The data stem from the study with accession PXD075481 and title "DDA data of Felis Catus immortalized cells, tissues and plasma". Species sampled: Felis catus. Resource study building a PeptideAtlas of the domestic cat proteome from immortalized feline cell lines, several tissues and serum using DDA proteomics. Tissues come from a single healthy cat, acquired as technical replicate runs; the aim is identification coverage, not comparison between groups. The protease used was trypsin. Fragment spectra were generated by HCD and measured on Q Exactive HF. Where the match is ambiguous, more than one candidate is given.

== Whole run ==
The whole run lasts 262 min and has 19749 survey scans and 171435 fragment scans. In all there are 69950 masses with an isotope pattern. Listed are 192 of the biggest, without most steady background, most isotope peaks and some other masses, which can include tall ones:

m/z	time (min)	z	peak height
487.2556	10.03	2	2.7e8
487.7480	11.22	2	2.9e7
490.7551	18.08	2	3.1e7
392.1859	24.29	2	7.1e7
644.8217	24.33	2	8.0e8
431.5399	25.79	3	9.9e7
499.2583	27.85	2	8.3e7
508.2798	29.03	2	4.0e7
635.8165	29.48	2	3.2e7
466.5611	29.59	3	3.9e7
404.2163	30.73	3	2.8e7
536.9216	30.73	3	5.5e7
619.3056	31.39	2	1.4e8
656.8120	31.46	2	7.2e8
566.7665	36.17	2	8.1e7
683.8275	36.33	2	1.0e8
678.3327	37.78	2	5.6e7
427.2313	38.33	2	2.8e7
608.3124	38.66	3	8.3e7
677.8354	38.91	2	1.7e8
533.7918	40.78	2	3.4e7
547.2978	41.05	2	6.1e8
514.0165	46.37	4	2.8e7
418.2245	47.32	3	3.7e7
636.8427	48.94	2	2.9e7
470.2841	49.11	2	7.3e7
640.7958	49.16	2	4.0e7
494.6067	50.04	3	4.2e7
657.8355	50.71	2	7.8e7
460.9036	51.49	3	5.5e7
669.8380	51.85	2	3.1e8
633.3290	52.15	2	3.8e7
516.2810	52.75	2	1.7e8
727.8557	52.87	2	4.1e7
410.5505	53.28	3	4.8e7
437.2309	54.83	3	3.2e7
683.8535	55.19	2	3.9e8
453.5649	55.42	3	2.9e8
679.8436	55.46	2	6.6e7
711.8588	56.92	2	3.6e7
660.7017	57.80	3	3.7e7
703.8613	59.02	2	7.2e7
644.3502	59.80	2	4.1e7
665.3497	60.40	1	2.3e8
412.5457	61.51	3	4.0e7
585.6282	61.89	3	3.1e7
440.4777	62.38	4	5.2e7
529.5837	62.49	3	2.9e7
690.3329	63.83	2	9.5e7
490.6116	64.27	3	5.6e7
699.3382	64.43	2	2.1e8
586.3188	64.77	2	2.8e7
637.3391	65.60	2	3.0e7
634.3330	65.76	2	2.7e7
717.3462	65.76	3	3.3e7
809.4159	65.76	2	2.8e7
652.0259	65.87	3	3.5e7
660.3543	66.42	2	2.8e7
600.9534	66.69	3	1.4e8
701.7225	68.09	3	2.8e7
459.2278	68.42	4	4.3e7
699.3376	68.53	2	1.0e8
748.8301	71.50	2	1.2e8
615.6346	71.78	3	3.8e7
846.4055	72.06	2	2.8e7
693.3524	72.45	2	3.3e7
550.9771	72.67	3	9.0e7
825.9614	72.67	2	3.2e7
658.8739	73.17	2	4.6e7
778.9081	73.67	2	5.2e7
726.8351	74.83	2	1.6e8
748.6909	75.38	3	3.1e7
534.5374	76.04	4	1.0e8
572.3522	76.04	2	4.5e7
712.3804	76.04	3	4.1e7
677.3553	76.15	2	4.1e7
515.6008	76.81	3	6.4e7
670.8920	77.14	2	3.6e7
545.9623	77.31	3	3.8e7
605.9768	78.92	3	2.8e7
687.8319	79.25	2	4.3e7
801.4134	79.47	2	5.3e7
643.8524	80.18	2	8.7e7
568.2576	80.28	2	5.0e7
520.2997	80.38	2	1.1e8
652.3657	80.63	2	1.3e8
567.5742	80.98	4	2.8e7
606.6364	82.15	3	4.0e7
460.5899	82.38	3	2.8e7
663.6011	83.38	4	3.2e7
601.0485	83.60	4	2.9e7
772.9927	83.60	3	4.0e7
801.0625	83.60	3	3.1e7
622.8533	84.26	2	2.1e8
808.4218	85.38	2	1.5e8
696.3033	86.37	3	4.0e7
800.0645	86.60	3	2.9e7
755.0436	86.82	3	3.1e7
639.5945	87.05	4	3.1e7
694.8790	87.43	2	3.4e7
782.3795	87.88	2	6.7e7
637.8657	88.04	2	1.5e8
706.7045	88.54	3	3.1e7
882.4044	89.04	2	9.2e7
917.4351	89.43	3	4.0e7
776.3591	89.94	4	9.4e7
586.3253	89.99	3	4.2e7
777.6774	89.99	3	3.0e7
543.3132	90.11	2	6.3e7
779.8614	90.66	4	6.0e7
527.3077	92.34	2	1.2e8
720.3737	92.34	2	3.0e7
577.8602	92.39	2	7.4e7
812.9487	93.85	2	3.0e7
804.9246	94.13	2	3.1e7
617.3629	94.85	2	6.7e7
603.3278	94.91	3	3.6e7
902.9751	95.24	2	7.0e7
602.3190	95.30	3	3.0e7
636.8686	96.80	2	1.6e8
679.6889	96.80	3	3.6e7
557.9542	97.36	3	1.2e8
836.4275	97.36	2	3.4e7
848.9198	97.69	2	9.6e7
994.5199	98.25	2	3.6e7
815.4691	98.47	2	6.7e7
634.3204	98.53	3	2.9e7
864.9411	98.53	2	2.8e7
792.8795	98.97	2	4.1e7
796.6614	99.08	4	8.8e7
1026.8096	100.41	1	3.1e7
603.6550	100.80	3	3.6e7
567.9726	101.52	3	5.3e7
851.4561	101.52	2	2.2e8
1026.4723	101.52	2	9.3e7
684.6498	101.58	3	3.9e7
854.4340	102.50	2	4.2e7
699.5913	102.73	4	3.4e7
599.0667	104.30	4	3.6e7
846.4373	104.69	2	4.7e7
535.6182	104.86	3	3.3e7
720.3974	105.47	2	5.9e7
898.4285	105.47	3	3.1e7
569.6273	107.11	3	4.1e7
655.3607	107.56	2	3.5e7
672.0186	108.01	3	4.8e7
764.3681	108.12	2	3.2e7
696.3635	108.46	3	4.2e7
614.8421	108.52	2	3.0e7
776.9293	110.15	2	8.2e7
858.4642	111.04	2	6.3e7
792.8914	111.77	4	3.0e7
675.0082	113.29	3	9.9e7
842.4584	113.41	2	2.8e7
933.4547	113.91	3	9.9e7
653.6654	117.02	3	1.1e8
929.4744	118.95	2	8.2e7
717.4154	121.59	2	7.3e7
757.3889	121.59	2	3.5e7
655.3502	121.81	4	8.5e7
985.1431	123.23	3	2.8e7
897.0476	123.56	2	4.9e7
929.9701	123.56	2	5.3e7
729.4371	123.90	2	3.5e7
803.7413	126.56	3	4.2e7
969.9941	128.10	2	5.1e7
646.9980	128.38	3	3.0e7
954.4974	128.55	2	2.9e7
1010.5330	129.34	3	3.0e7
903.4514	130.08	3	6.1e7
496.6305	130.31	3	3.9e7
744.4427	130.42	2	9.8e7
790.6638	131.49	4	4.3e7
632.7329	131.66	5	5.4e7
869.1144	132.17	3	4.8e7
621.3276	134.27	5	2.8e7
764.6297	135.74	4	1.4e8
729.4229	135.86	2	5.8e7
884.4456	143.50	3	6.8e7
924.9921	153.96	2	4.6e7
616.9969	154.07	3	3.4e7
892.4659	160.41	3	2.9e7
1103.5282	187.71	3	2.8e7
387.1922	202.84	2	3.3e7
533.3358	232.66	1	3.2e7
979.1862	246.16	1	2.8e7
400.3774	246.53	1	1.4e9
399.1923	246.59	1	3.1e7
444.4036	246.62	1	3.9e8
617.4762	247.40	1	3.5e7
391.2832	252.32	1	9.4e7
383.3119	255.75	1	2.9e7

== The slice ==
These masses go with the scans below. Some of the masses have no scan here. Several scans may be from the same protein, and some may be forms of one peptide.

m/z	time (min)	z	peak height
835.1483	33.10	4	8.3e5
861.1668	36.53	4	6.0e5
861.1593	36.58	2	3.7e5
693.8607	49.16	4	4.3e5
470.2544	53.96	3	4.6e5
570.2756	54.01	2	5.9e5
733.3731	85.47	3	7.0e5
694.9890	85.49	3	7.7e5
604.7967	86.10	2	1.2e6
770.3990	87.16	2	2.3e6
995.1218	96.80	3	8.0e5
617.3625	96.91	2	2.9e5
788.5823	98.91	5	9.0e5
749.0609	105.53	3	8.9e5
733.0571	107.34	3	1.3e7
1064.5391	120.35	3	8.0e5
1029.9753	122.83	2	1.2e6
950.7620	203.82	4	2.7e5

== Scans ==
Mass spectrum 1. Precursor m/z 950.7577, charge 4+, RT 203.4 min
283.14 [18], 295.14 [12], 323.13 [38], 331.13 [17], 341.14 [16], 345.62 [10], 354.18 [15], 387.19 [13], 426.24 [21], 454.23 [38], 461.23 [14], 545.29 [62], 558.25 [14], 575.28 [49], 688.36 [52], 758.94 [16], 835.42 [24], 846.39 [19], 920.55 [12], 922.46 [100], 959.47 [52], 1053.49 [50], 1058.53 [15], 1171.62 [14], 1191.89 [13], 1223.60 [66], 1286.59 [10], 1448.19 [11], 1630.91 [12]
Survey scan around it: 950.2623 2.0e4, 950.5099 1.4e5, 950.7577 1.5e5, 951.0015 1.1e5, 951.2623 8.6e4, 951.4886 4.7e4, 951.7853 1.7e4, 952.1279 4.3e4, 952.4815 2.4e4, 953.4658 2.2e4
Assignment: ENPLPGQASGVLVLDRPLLIETYVGLMSFINNEAK as its M+2 isotope
Chance of being right: 0.80
Other contenders: ENPLPGQ(+0.98)ASGVLVLDRPLLIETYVGLMSFINNEAK as its M+1 isotope (prob. 0.05)
A deamidated peptide is hard to tell from a heavier isotope of the unmodified one.
Peak annotations for the leading candidate: 283.14 internal-PGQ; 323.13 b3-H2O; 341.14 b3; 354.18 internal-PGQA; 454.23 b4; 461.23 y4; 558.25 y5-NH3; 575.28 y5; 688.36 y6; 835.42 y7; 922.46 y8; 1053.49 y9; 1223.60 y11

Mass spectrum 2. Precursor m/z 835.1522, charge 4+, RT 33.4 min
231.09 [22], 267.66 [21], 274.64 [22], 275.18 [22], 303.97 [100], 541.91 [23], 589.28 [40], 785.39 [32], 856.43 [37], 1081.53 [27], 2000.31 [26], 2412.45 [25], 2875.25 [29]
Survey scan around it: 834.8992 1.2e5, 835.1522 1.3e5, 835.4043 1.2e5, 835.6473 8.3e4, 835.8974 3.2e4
Assignment: AGETPSEEKKGEGTPDAATEQAAPQAPVPSEEK as its M+1 isotope
Chance of being right: 0.60
Other contenders: another sequence or form (prob. 0.40)
Peak annotations: 589.28 y5; 785.39 y7; 856.43 y8; 1081.53 y10

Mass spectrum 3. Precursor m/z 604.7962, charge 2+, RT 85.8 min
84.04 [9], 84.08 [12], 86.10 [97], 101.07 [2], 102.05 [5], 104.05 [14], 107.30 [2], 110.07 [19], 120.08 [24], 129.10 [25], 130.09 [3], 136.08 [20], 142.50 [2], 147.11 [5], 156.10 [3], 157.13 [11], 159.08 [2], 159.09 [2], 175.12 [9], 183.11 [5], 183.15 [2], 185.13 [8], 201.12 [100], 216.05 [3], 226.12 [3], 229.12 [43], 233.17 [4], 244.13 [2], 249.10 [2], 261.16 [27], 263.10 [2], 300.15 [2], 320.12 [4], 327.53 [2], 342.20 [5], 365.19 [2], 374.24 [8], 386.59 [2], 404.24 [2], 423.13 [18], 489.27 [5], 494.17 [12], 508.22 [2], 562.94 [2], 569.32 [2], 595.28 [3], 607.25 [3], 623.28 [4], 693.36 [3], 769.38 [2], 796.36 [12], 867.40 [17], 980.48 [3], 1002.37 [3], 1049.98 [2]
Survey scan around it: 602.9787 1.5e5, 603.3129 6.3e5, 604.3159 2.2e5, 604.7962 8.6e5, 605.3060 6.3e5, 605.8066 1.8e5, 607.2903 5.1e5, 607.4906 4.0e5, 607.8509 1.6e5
Assignment: DIIACGFDINK
Chance of being right: 0.99
Peak annotations: 84.08 imm K-NH3; 86.10 imm L/I; 120.08 imm F; 129.10 y1-H2O; 130.09 y1-NH3; 147.11 y1; 157.13 internal-IA-CO; 185.13 internal-IA; 201.12 a2; 229.12 b2; 244.13 y2-NH3; 261.16 y2; 263.10 internal-FD; 320.12 internal-GFD; 342.20 b3; 374.24 y3; 423.13 internal-CGFD; 489.27 y4; 693.36 y6; 796.36 y7; 867.40 y8; 980.48 y9

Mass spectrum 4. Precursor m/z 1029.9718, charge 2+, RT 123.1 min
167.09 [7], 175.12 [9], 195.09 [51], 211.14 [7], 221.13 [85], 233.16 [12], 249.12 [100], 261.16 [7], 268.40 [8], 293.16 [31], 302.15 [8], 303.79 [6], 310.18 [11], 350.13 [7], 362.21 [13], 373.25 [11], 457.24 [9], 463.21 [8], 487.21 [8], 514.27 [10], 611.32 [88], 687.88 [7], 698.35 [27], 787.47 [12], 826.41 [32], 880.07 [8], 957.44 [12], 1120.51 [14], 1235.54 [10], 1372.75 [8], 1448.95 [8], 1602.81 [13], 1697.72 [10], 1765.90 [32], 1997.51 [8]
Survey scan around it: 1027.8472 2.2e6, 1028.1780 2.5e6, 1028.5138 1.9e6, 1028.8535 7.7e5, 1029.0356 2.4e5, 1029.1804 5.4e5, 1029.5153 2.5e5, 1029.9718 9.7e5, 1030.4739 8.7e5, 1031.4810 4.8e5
Assignment: TFIFSDLDYMGASPGFYK
Chance of being right: 0.99
Peak annotations: 221.13 a2; 233.16 internal-FI-CO; 249.12 b2; 261.16 internal-FI; 302.15 internal-PGF; 310.18 y2; 350.13 internal-FSD; 362.21 b3; 457.24 y3; 463.21 internal-IFSD; 514.27 y4; 611.32 y5; 698.35 y6; 826.41 y8; 957.44 y9; 1120.51 y10; 1235.54 y11

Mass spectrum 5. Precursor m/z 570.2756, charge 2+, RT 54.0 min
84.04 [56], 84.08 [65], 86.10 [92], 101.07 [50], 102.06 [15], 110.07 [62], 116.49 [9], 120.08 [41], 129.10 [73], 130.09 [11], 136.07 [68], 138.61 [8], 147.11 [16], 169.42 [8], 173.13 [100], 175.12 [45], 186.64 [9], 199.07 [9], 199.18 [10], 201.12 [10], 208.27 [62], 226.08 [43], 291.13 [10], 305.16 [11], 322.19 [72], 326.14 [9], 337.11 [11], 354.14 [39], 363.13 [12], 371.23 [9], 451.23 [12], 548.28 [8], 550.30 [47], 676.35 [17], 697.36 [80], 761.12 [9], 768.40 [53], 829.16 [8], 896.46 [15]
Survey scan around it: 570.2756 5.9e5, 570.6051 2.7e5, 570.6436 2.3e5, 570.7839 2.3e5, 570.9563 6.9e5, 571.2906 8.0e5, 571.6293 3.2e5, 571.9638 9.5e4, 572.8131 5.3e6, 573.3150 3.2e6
Assignment: ENQAFVEFR
Chance of being right: 0.99
Peak annotations: 84.04 imm E-H2O; 101.07 imm Q; 102.06 a1; 120.08 imm F; 175.12 y1; 226.08 b2-H2O; 305.16 y2-NH3; 322.19 y2; 354.14 b3-H2O; 451.23 y3; 550.30 y4; 697.36 y5; 768.40 y6; 896.46 y7

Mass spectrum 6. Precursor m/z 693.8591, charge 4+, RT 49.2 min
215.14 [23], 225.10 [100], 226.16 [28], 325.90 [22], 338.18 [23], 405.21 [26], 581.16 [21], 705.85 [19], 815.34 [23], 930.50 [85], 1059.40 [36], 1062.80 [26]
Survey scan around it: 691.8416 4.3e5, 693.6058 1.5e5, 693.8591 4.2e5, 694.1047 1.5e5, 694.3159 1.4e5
Assignment: SHIEIIHGHAAFTSDPKPTVEVSGNK as its M+1 isotope
Chance of being right: 0.60
Other contenders: another sequence or form (prob. 0.40)
Peak annotations: 225.10 b2; 226.16 internal-PK; 338.18 b3; 405.21 y4; 930.50 y9

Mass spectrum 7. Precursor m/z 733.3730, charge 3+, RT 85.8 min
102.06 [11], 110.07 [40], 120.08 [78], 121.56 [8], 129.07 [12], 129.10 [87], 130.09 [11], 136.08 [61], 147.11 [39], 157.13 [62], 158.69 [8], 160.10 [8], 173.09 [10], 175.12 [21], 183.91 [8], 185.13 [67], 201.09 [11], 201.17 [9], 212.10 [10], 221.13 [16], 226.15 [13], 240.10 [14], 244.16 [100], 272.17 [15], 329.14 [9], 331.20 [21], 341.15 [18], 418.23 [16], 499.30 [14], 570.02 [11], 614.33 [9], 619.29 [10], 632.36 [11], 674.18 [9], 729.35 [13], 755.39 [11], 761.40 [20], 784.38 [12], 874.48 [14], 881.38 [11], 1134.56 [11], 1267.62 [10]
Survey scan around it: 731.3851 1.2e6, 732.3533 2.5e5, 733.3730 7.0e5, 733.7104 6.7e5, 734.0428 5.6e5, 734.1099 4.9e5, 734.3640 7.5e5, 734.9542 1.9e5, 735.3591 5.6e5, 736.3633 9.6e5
Assignment: IAEQTFIKDDYLETISSPK
Chance of being right: 0.99
Peak annotations: 102.06 imm E; 120.08 imm F; 129.10 y1-H2O; 130.09 y1-NH3; 136.08 imm Y; 147.11 y1; 157.13 a2; 173.09 internal-AE-CO; 185.13 b2; 201.09 internal-AE; 226.15 y2-H2O; 244.16 y2; 329.14 internal-AEQ; 331.20 y3; 418.23 y4; 632.36 y6; 761.40 y7; 874.48 y8; 1134.56 y10-H2O

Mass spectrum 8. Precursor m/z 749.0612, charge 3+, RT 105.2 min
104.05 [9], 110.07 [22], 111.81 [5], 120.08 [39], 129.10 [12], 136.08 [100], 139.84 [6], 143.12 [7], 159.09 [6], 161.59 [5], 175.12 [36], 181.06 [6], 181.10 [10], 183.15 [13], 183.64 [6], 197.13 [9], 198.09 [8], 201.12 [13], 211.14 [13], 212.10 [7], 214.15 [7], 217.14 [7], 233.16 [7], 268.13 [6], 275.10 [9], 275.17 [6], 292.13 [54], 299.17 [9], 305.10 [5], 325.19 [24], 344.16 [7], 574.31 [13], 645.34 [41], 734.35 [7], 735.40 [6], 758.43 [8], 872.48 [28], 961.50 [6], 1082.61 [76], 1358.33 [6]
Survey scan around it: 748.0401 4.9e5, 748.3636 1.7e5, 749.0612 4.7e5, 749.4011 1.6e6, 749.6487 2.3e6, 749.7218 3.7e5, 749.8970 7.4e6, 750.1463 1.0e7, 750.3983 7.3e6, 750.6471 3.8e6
Assignment: YQVSAQGIQSTPLNLAVNWR
Chance of being right: 0.90
Peak annotations: 136.08 imm Y; 159.09 imm W; 175.12 y1; 183.15 internal-PL-CO; 211.14 internal-PL; 275.10 b2-NH3; 292.13 b2; 299.17 internal-QGI; 325.19 internal-PLN; 574.31 y4; 645.34 y5; 734.35 b7; 758.43 y6; 872.48 y7; 1082.61 y9

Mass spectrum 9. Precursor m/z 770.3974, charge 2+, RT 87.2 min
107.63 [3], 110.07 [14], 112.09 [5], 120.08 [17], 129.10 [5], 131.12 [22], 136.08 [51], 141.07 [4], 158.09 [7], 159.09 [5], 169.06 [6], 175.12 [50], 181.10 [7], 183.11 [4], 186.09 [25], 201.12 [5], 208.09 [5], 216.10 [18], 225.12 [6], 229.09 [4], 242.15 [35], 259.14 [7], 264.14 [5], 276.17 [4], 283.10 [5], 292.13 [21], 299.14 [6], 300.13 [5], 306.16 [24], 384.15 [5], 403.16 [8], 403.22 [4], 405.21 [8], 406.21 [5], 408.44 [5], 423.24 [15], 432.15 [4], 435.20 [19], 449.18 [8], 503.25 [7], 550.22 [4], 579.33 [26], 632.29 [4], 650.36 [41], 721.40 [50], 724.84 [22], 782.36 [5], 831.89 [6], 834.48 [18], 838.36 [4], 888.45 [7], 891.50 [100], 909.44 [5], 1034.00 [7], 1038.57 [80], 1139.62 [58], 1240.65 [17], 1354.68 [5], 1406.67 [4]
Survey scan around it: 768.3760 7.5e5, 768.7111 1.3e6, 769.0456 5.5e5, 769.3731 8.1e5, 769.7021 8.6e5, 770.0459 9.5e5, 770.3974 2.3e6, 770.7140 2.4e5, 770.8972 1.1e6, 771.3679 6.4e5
Assignment: ANNTTFGLAAGVFTR
Chance of being right: 0.99
Peak annotations: 112.09 imm R-NH3; 120.08 imm F; 158.09 a2; 169.06 b2-NH3; 175.12 y1; 186.09 b2; 216.10 internal-NT; 229.09 internal-NN; 242.15 internal-GLA; 259.14 y2-NH3; 276.17 y2; 283.10 b3-NH3; 300.13 b3; 384.15 b4-NH3; 405.21 internal-GVFT; 406.21 y3-NH3; 423.24 y3; 579.33 y5; 650.36 y6; 721.40 y7; 834.48 y8; 891.50 y9; 1038.57 y10; 1139.62 y11; 1240.65 y12

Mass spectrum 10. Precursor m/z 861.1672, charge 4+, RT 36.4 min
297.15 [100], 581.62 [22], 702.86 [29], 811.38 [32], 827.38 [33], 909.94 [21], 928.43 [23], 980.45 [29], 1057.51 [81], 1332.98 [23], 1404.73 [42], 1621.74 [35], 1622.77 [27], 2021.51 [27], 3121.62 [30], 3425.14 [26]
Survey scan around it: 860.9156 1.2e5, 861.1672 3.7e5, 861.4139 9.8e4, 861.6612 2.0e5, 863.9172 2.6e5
Assignment: KGEGTPDAATEQAAPQAPVPSEEKAGSAETESATK as its M+1 isotope
Chance of being right: 0.60
Other contenders: another sequence or form (prob. 0.40)
Peak annotations: 297.15 b3-H2O; 811.38 y16++; 827.38 b9; 928.43 b10; 980.45 y10; 1057.51 y21++; 1621.74 y16

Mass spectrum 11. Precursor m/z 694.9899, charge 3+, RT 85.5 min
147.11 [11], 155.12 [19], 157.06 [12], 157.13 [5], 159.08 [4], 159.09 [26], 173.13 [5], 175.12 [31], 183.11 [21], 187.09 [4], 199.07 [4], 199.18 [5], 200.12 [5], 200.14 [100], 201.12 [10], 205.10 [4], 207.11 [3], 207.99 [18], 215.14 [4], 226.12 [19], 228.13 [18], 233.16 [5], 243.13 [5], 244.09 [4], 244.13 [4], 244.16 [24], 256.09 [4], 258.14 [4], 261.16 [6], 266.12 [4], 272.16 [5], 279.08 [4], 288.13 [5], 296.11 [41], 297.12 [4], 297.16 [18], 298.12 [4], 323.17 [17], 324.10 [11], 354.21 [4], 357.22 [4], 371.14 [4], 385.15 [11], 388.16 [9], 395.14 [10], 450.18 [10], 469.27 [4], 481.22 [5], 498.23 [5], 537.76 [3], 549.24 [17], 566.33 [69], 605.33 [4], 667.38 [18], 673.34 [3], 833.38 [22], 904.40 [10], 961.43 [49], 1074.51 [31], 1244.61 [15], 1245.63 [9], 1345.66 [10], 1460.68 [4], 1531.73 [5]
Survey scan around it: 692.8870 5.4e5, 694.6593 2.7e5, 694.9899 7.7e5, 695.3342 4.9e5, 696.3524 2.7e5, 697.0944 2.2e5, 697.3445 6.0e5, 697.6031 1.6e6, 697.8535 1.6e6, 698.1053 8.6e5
Assignment: MGVRAAC(+57.02)ASGLARGGSDC(+57.02)ER as its M+2 isotope
Chance of being right: 0.35
Other contenders: another sequence or form (prob. 0.65)
Peak annotations: 175.12 y1; 258.14 b5++; 288.13 b3; 481.22 b10++; 537.76 b11++; 904.40 b9; 961.43 b10; 1074.51 b11

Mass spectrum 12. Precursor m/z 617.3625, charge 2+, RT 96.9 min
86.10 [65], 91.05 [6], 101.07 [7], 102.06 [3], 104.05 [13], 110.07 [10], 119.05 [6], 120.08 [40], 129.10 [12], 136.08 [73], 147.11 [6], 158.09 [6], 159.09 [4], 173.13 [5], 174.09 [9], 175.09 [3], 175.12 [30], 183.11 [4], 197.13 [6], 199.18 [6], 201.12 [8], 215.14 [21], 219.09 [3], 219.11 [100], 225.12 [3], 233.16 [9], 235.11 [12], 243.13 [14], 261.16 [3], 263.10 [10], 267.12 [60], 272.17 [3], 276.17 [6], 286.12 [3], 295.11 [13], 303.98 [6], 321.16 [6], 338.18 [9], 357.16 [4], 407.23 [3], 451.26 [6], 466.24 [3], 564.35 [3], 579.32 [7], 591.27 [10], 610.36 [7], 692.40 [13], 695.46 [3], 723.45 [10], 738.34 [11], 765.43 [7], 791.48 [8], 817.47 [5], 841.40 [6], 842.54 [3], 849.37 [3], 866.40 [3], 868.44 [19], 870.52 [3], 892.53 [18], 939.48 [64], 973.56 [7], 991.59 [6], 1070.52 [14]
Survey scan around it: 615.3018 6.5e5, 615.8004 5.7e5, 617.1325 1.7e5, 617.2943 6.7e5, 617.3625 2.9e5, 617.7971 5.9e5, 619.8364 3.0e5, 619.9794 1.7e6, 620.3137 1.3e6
Assignment: ELVTVLLQYR
Chance of being right: 0.99
Peak annotations: 86.10 imm L/I; 101.07 imm Q; 102.06 a1; 136.08 imm Y; 158.09 y1-NH3; 175.12 y1; 215.14 a2; 225.12 b2-H2O; 243.13 b2; 321.16 y2-NH3; 338.18 y2; 466.24 y3; 579.32 y4; 692.40 y5; 791.48 y6; 892.53 y7; 991.59 y8

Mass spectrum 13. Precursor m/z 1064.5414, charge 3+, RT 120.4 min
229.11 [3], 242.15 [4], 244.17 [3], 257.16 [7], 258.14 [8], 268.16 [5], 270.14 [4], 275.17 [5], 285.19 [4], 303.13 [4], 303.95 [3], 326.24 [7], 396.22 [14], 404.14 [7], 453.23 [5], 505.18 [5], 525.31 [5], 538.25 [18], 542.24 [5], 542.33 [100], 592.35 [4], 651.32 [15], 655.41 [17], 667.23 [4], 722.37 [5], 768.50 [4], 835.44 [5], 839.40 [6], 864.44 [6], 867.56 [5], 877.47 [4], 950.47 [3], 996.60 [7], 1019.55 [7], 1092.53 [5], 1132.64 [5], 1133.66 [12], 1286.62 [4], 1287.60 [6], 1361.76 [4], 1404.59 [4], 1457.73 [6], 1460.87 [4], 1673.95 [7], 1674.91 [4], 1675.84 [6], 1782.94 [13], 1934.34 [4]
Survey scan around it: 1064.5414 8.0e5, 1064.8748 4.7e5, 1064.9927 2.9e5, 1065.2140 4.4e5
Assignment: SQSSNDTFPTAMHIAAAVEVHEVLLPGLQK as its M+1 isotope
Chance of being right: 0.55
Other contenders: SQSSN(+0.98)DTFPTAMHIAAAVEVHEVLLPGLQK (prob. 0.35)
A deamidated peptide is hard to tell from a heavier isotope of the unmodified one.
Peak annotations for the leading candidate: 242.15 internal-LQ; 257.16 y2-H2O; 258.14 y2-NH3; 268.16 internal-LPG; 270.14 internal-PTA; 275.17 y2; 303.13 b3; 326.24 internal-VLL; 396.22 internal-PGLQ; 404.14 internal-SSND; 453.23 internal-AMHI; 525.31 y5-NH3; 538.25 internal-PTAMH; 542.33 y5; 651.32 internal-PTAMHI; 655.41 y6; 768.50 y7; 867.56 y8; 996.60 y9; 1019.55 y19-NH3++; 1133.66 y10; 1361.76 y12; 1404.59 b13; 1460.87 y13; 1673.95 y16

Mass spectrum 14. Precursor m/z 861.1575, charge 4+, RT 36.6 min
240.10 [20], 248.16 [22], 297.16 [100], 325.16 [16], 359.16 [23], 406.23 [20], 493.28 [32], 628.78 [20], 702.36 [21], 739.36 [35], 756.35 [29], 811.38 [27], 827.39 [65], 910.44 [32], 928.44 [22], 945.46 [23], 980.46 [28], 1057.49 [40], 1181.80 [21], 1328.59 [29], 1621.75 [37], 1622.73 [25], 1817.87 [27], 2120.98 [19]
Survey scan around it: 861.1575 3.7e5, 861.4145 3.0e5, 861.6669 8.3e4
Assignment: KGEGTPDAATEQAAPQAPVPSEEKAGSAETESATK as its M+1 isotope
Chance of being right: 0.45
Other contenders: KGEGTPDAATEQ(+0.98)AAPQAPVPSEEKAGSAETESATK (prob. 0.35); KGEGTPDAATEQAAPQ(+0.98)APVPSEEKAGSAETESATK (prob. 0.05)
A deamidated peptide is hard to tell from a heavier isotope of the unmodified one.
Peak annotations for the leading candidate: 248.16 y2; 297.16 b3-H2O; 359.16 internal-TEQ; 406.23 y4; 493.28 internal-PQAPV; 628.78 b13++; 756.35 b8; 811.38 y16++; 827.39 b9; 910.44 b19++; 928.44 b10; 980.46 y10; 1057.49 b11; 1621.75 y16; 1817.87 y18

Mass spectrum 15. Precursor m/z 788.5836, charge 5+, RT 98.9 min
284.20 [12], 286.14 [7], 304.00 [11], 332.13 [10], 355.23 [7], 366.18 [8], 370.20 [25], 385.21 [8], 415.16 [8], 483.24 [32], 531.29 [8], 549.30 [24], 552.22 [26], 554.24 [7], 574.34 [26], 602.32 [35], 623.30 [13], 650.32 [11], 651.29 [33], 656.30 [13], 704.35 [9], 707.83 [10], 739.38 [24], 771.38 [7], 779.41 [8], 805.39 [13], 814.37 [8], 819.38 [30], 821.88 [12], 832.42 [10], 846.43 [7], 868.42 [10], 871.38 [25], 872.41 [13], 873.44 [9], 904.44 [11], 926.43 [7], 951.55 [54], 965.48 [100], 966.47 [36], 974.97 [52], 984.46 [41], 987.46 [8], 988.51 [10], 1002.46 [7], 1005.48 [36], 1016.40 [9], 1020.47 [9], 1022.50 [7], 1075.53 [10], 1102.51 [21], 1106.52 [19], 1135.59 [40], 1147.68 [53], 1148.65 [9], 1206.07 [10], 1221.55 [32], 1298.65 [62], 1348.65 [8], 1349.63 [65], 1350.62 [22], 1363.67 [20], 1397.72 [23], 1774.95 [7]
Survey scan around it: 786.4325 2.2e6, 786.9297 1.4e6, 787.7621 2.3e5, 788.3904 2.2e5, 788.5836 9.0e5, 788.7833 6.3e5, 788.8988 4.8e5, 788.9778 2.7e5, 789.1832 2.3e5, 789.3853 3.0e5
Assignment: THSDSKPYGPTSVGLDFSLPGMEHVYGIPEHAENLR as its M+1 isotope
Chance of being right: 0.90
Peak annotations: 286.14 internal-PTS; 366.18 internal-EHV; 370.20 y6++; 385.21 internal-PTSV; 415.16 internal-PGME; 483.24 y8++; 531.29 y4; 552.22 internal-PGMEH; 602.32 y5; 650.32 y17+++; 651.29 internal-PGMEHV; 656.30 b6; 707.83 b14++; 739.38 y6; 821.88 b16++; 832.42 y14++; 868.42 y7; 965.48 y8; 974.97 y17++; 1022.50 y18-H2O++; 1135.59 y10; 1206.07 y21++; 1298.65 y11; 1397.72 y12

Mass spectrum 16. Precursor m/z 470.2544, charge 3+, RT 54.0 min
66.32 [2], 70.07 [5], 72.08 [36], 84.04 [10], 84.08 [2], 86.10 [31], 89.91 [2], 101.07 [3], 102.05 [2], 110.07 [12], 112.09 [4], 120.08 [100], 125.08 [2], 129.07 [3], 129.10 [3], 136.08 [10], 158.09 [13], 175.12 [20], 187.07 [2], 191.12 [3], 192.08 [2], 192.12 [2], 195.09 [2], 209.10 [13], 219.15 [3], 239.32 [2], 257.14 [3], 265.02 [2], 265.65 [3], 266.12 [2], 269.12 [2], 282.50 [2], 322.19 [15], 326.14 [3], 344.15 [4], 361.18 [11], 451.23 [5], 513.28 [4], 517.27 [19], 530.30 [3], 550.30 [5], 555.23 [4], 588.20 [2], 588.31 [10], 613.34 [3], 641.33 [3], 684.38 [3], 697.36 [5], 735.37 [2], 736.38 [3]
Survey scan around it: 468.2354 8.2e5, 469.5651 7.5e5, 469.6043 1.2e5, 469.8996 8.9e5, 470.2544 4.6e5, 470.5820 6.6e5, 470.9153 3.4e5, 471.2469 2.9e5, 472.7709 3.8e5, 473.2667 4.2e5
Relative to scan 5, this peptide measures about 269.20 Da heavier. Shared peaks include scan 5's y1, y2, y3, y4 and y5.
Assignment: LRENQAFVEFR
Chance of being right: 0.90
Peak annotations: 72.08 imm V; 84.04 imm E-H2O; 86.10 imm L/I; 101.07 imm Q; 102.05 imm E; 112.09 imm R-NH3; 120.08 imm F; 158.09 y1-NH3; 175.12 y1; 191.12 b3-H2O++; 257.14 b4++; 322.19 y2; 451.23 y3; 513.28 b4; 550.30 y4; 613.34 a5; 641.33 b5; 697.36 y5

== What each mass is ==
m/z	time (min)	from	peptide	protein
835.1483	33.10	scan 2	AGETPSEEKKGEGTPDAATEQAAPQAPVPSEEK as its M+1 isotope (uncertain)	GAP43, if the peptide is right
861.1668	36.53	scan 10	KGEGTPDAATEQAAPQAPVPSEEKAGSAETESATK as its M+1 isotope (uncertain)	GAP43, if the peptide is right
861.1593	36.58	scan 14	KGEGTPDAATEQAAPQAPVPSEEKAGSAETESATK as its M+1 isotope (uncertain)	GAP43
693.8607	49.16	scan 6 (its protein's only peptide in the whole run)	SHIEIIHGHAAFTSDPKPTVEVSGNK as its M+1 isotope (uncertain)	glutathione-disulfide reductase (A0ABI7YTT1), if the peptide is right (rests on one peptide)
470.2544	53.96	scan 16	LRENQAFVEFR	NIPSNAP2
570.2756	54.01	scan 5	ENQAFVEFR	NIPSNAP2
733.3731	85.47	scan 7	IAEQTFIKDDYLETISSPK	SGIP1
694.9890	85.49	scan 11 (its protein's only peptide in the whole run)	MGVRAAC(+57.02)ASGLARGGSDC(+57.02)ER as its M+2 isotope (only a guess)	Tumor protein p63 regulated 1 like (A0ABI8AM33), if the peptide is right (rests on one peptide)
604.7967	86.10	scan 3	DIIACGFDINK	WARS1
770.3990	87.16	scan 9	ANNTTFGLAAGVFTR	ALDH9A1
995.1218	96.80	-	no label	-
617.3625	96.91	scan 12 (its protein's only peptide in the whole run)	ELVTVLLQYR	ACBD6 (rests on one peptide)
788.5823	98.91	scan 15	THSDSKPYGPTSVGLDFSLPGMEHVYGIPEHAENLR as its M+1 isotope	GANAB
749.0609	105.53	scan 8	YQVSAQGIQSTPLNLAVNWR	SGIP1
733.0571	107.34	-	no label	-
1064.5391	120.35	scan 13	SQSSNDTFPTAMHIAAAVEVHEVLLPGLQK as its M+1 isotope (uncertain)	Fumarate hydratase, mitochondrial (A0ABI7WHS5)
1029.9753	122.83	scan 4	TFIFSDLDYMGASPGFYK	WARS1
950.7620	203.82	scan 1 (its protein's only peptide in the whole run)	ENPLPGQASGVLVLDRPLLIETYVGLMSFINNEAK as its M+2 isotope (uncertain)	Tumor protein p63 regulated 1 like (A0ABI8AM33) (rests on one peptide)

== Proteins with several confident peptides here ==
- Scans 3 and 4: 2 peptides of Tryptophan--tRNA ligase, cytoplasmic (WARS1, A0ABI7XNA1). These scans cover residues 226-254 of its 476 residues.
- Scans 5 and 16: 2 peptides of NIPSNAP domain-containing protein (NIPSNAP2, A0ABI7XNY6). These scans cover residues 144-154 of its 286 residues.
- Scans 7 and 8: 2 peptides of SH3-containing GRB2-like protein 3-interacting protein 1 (SGIP1, A0ABI7Z037). These scans cover residues 409-427 and 702-721 of its 854 residues.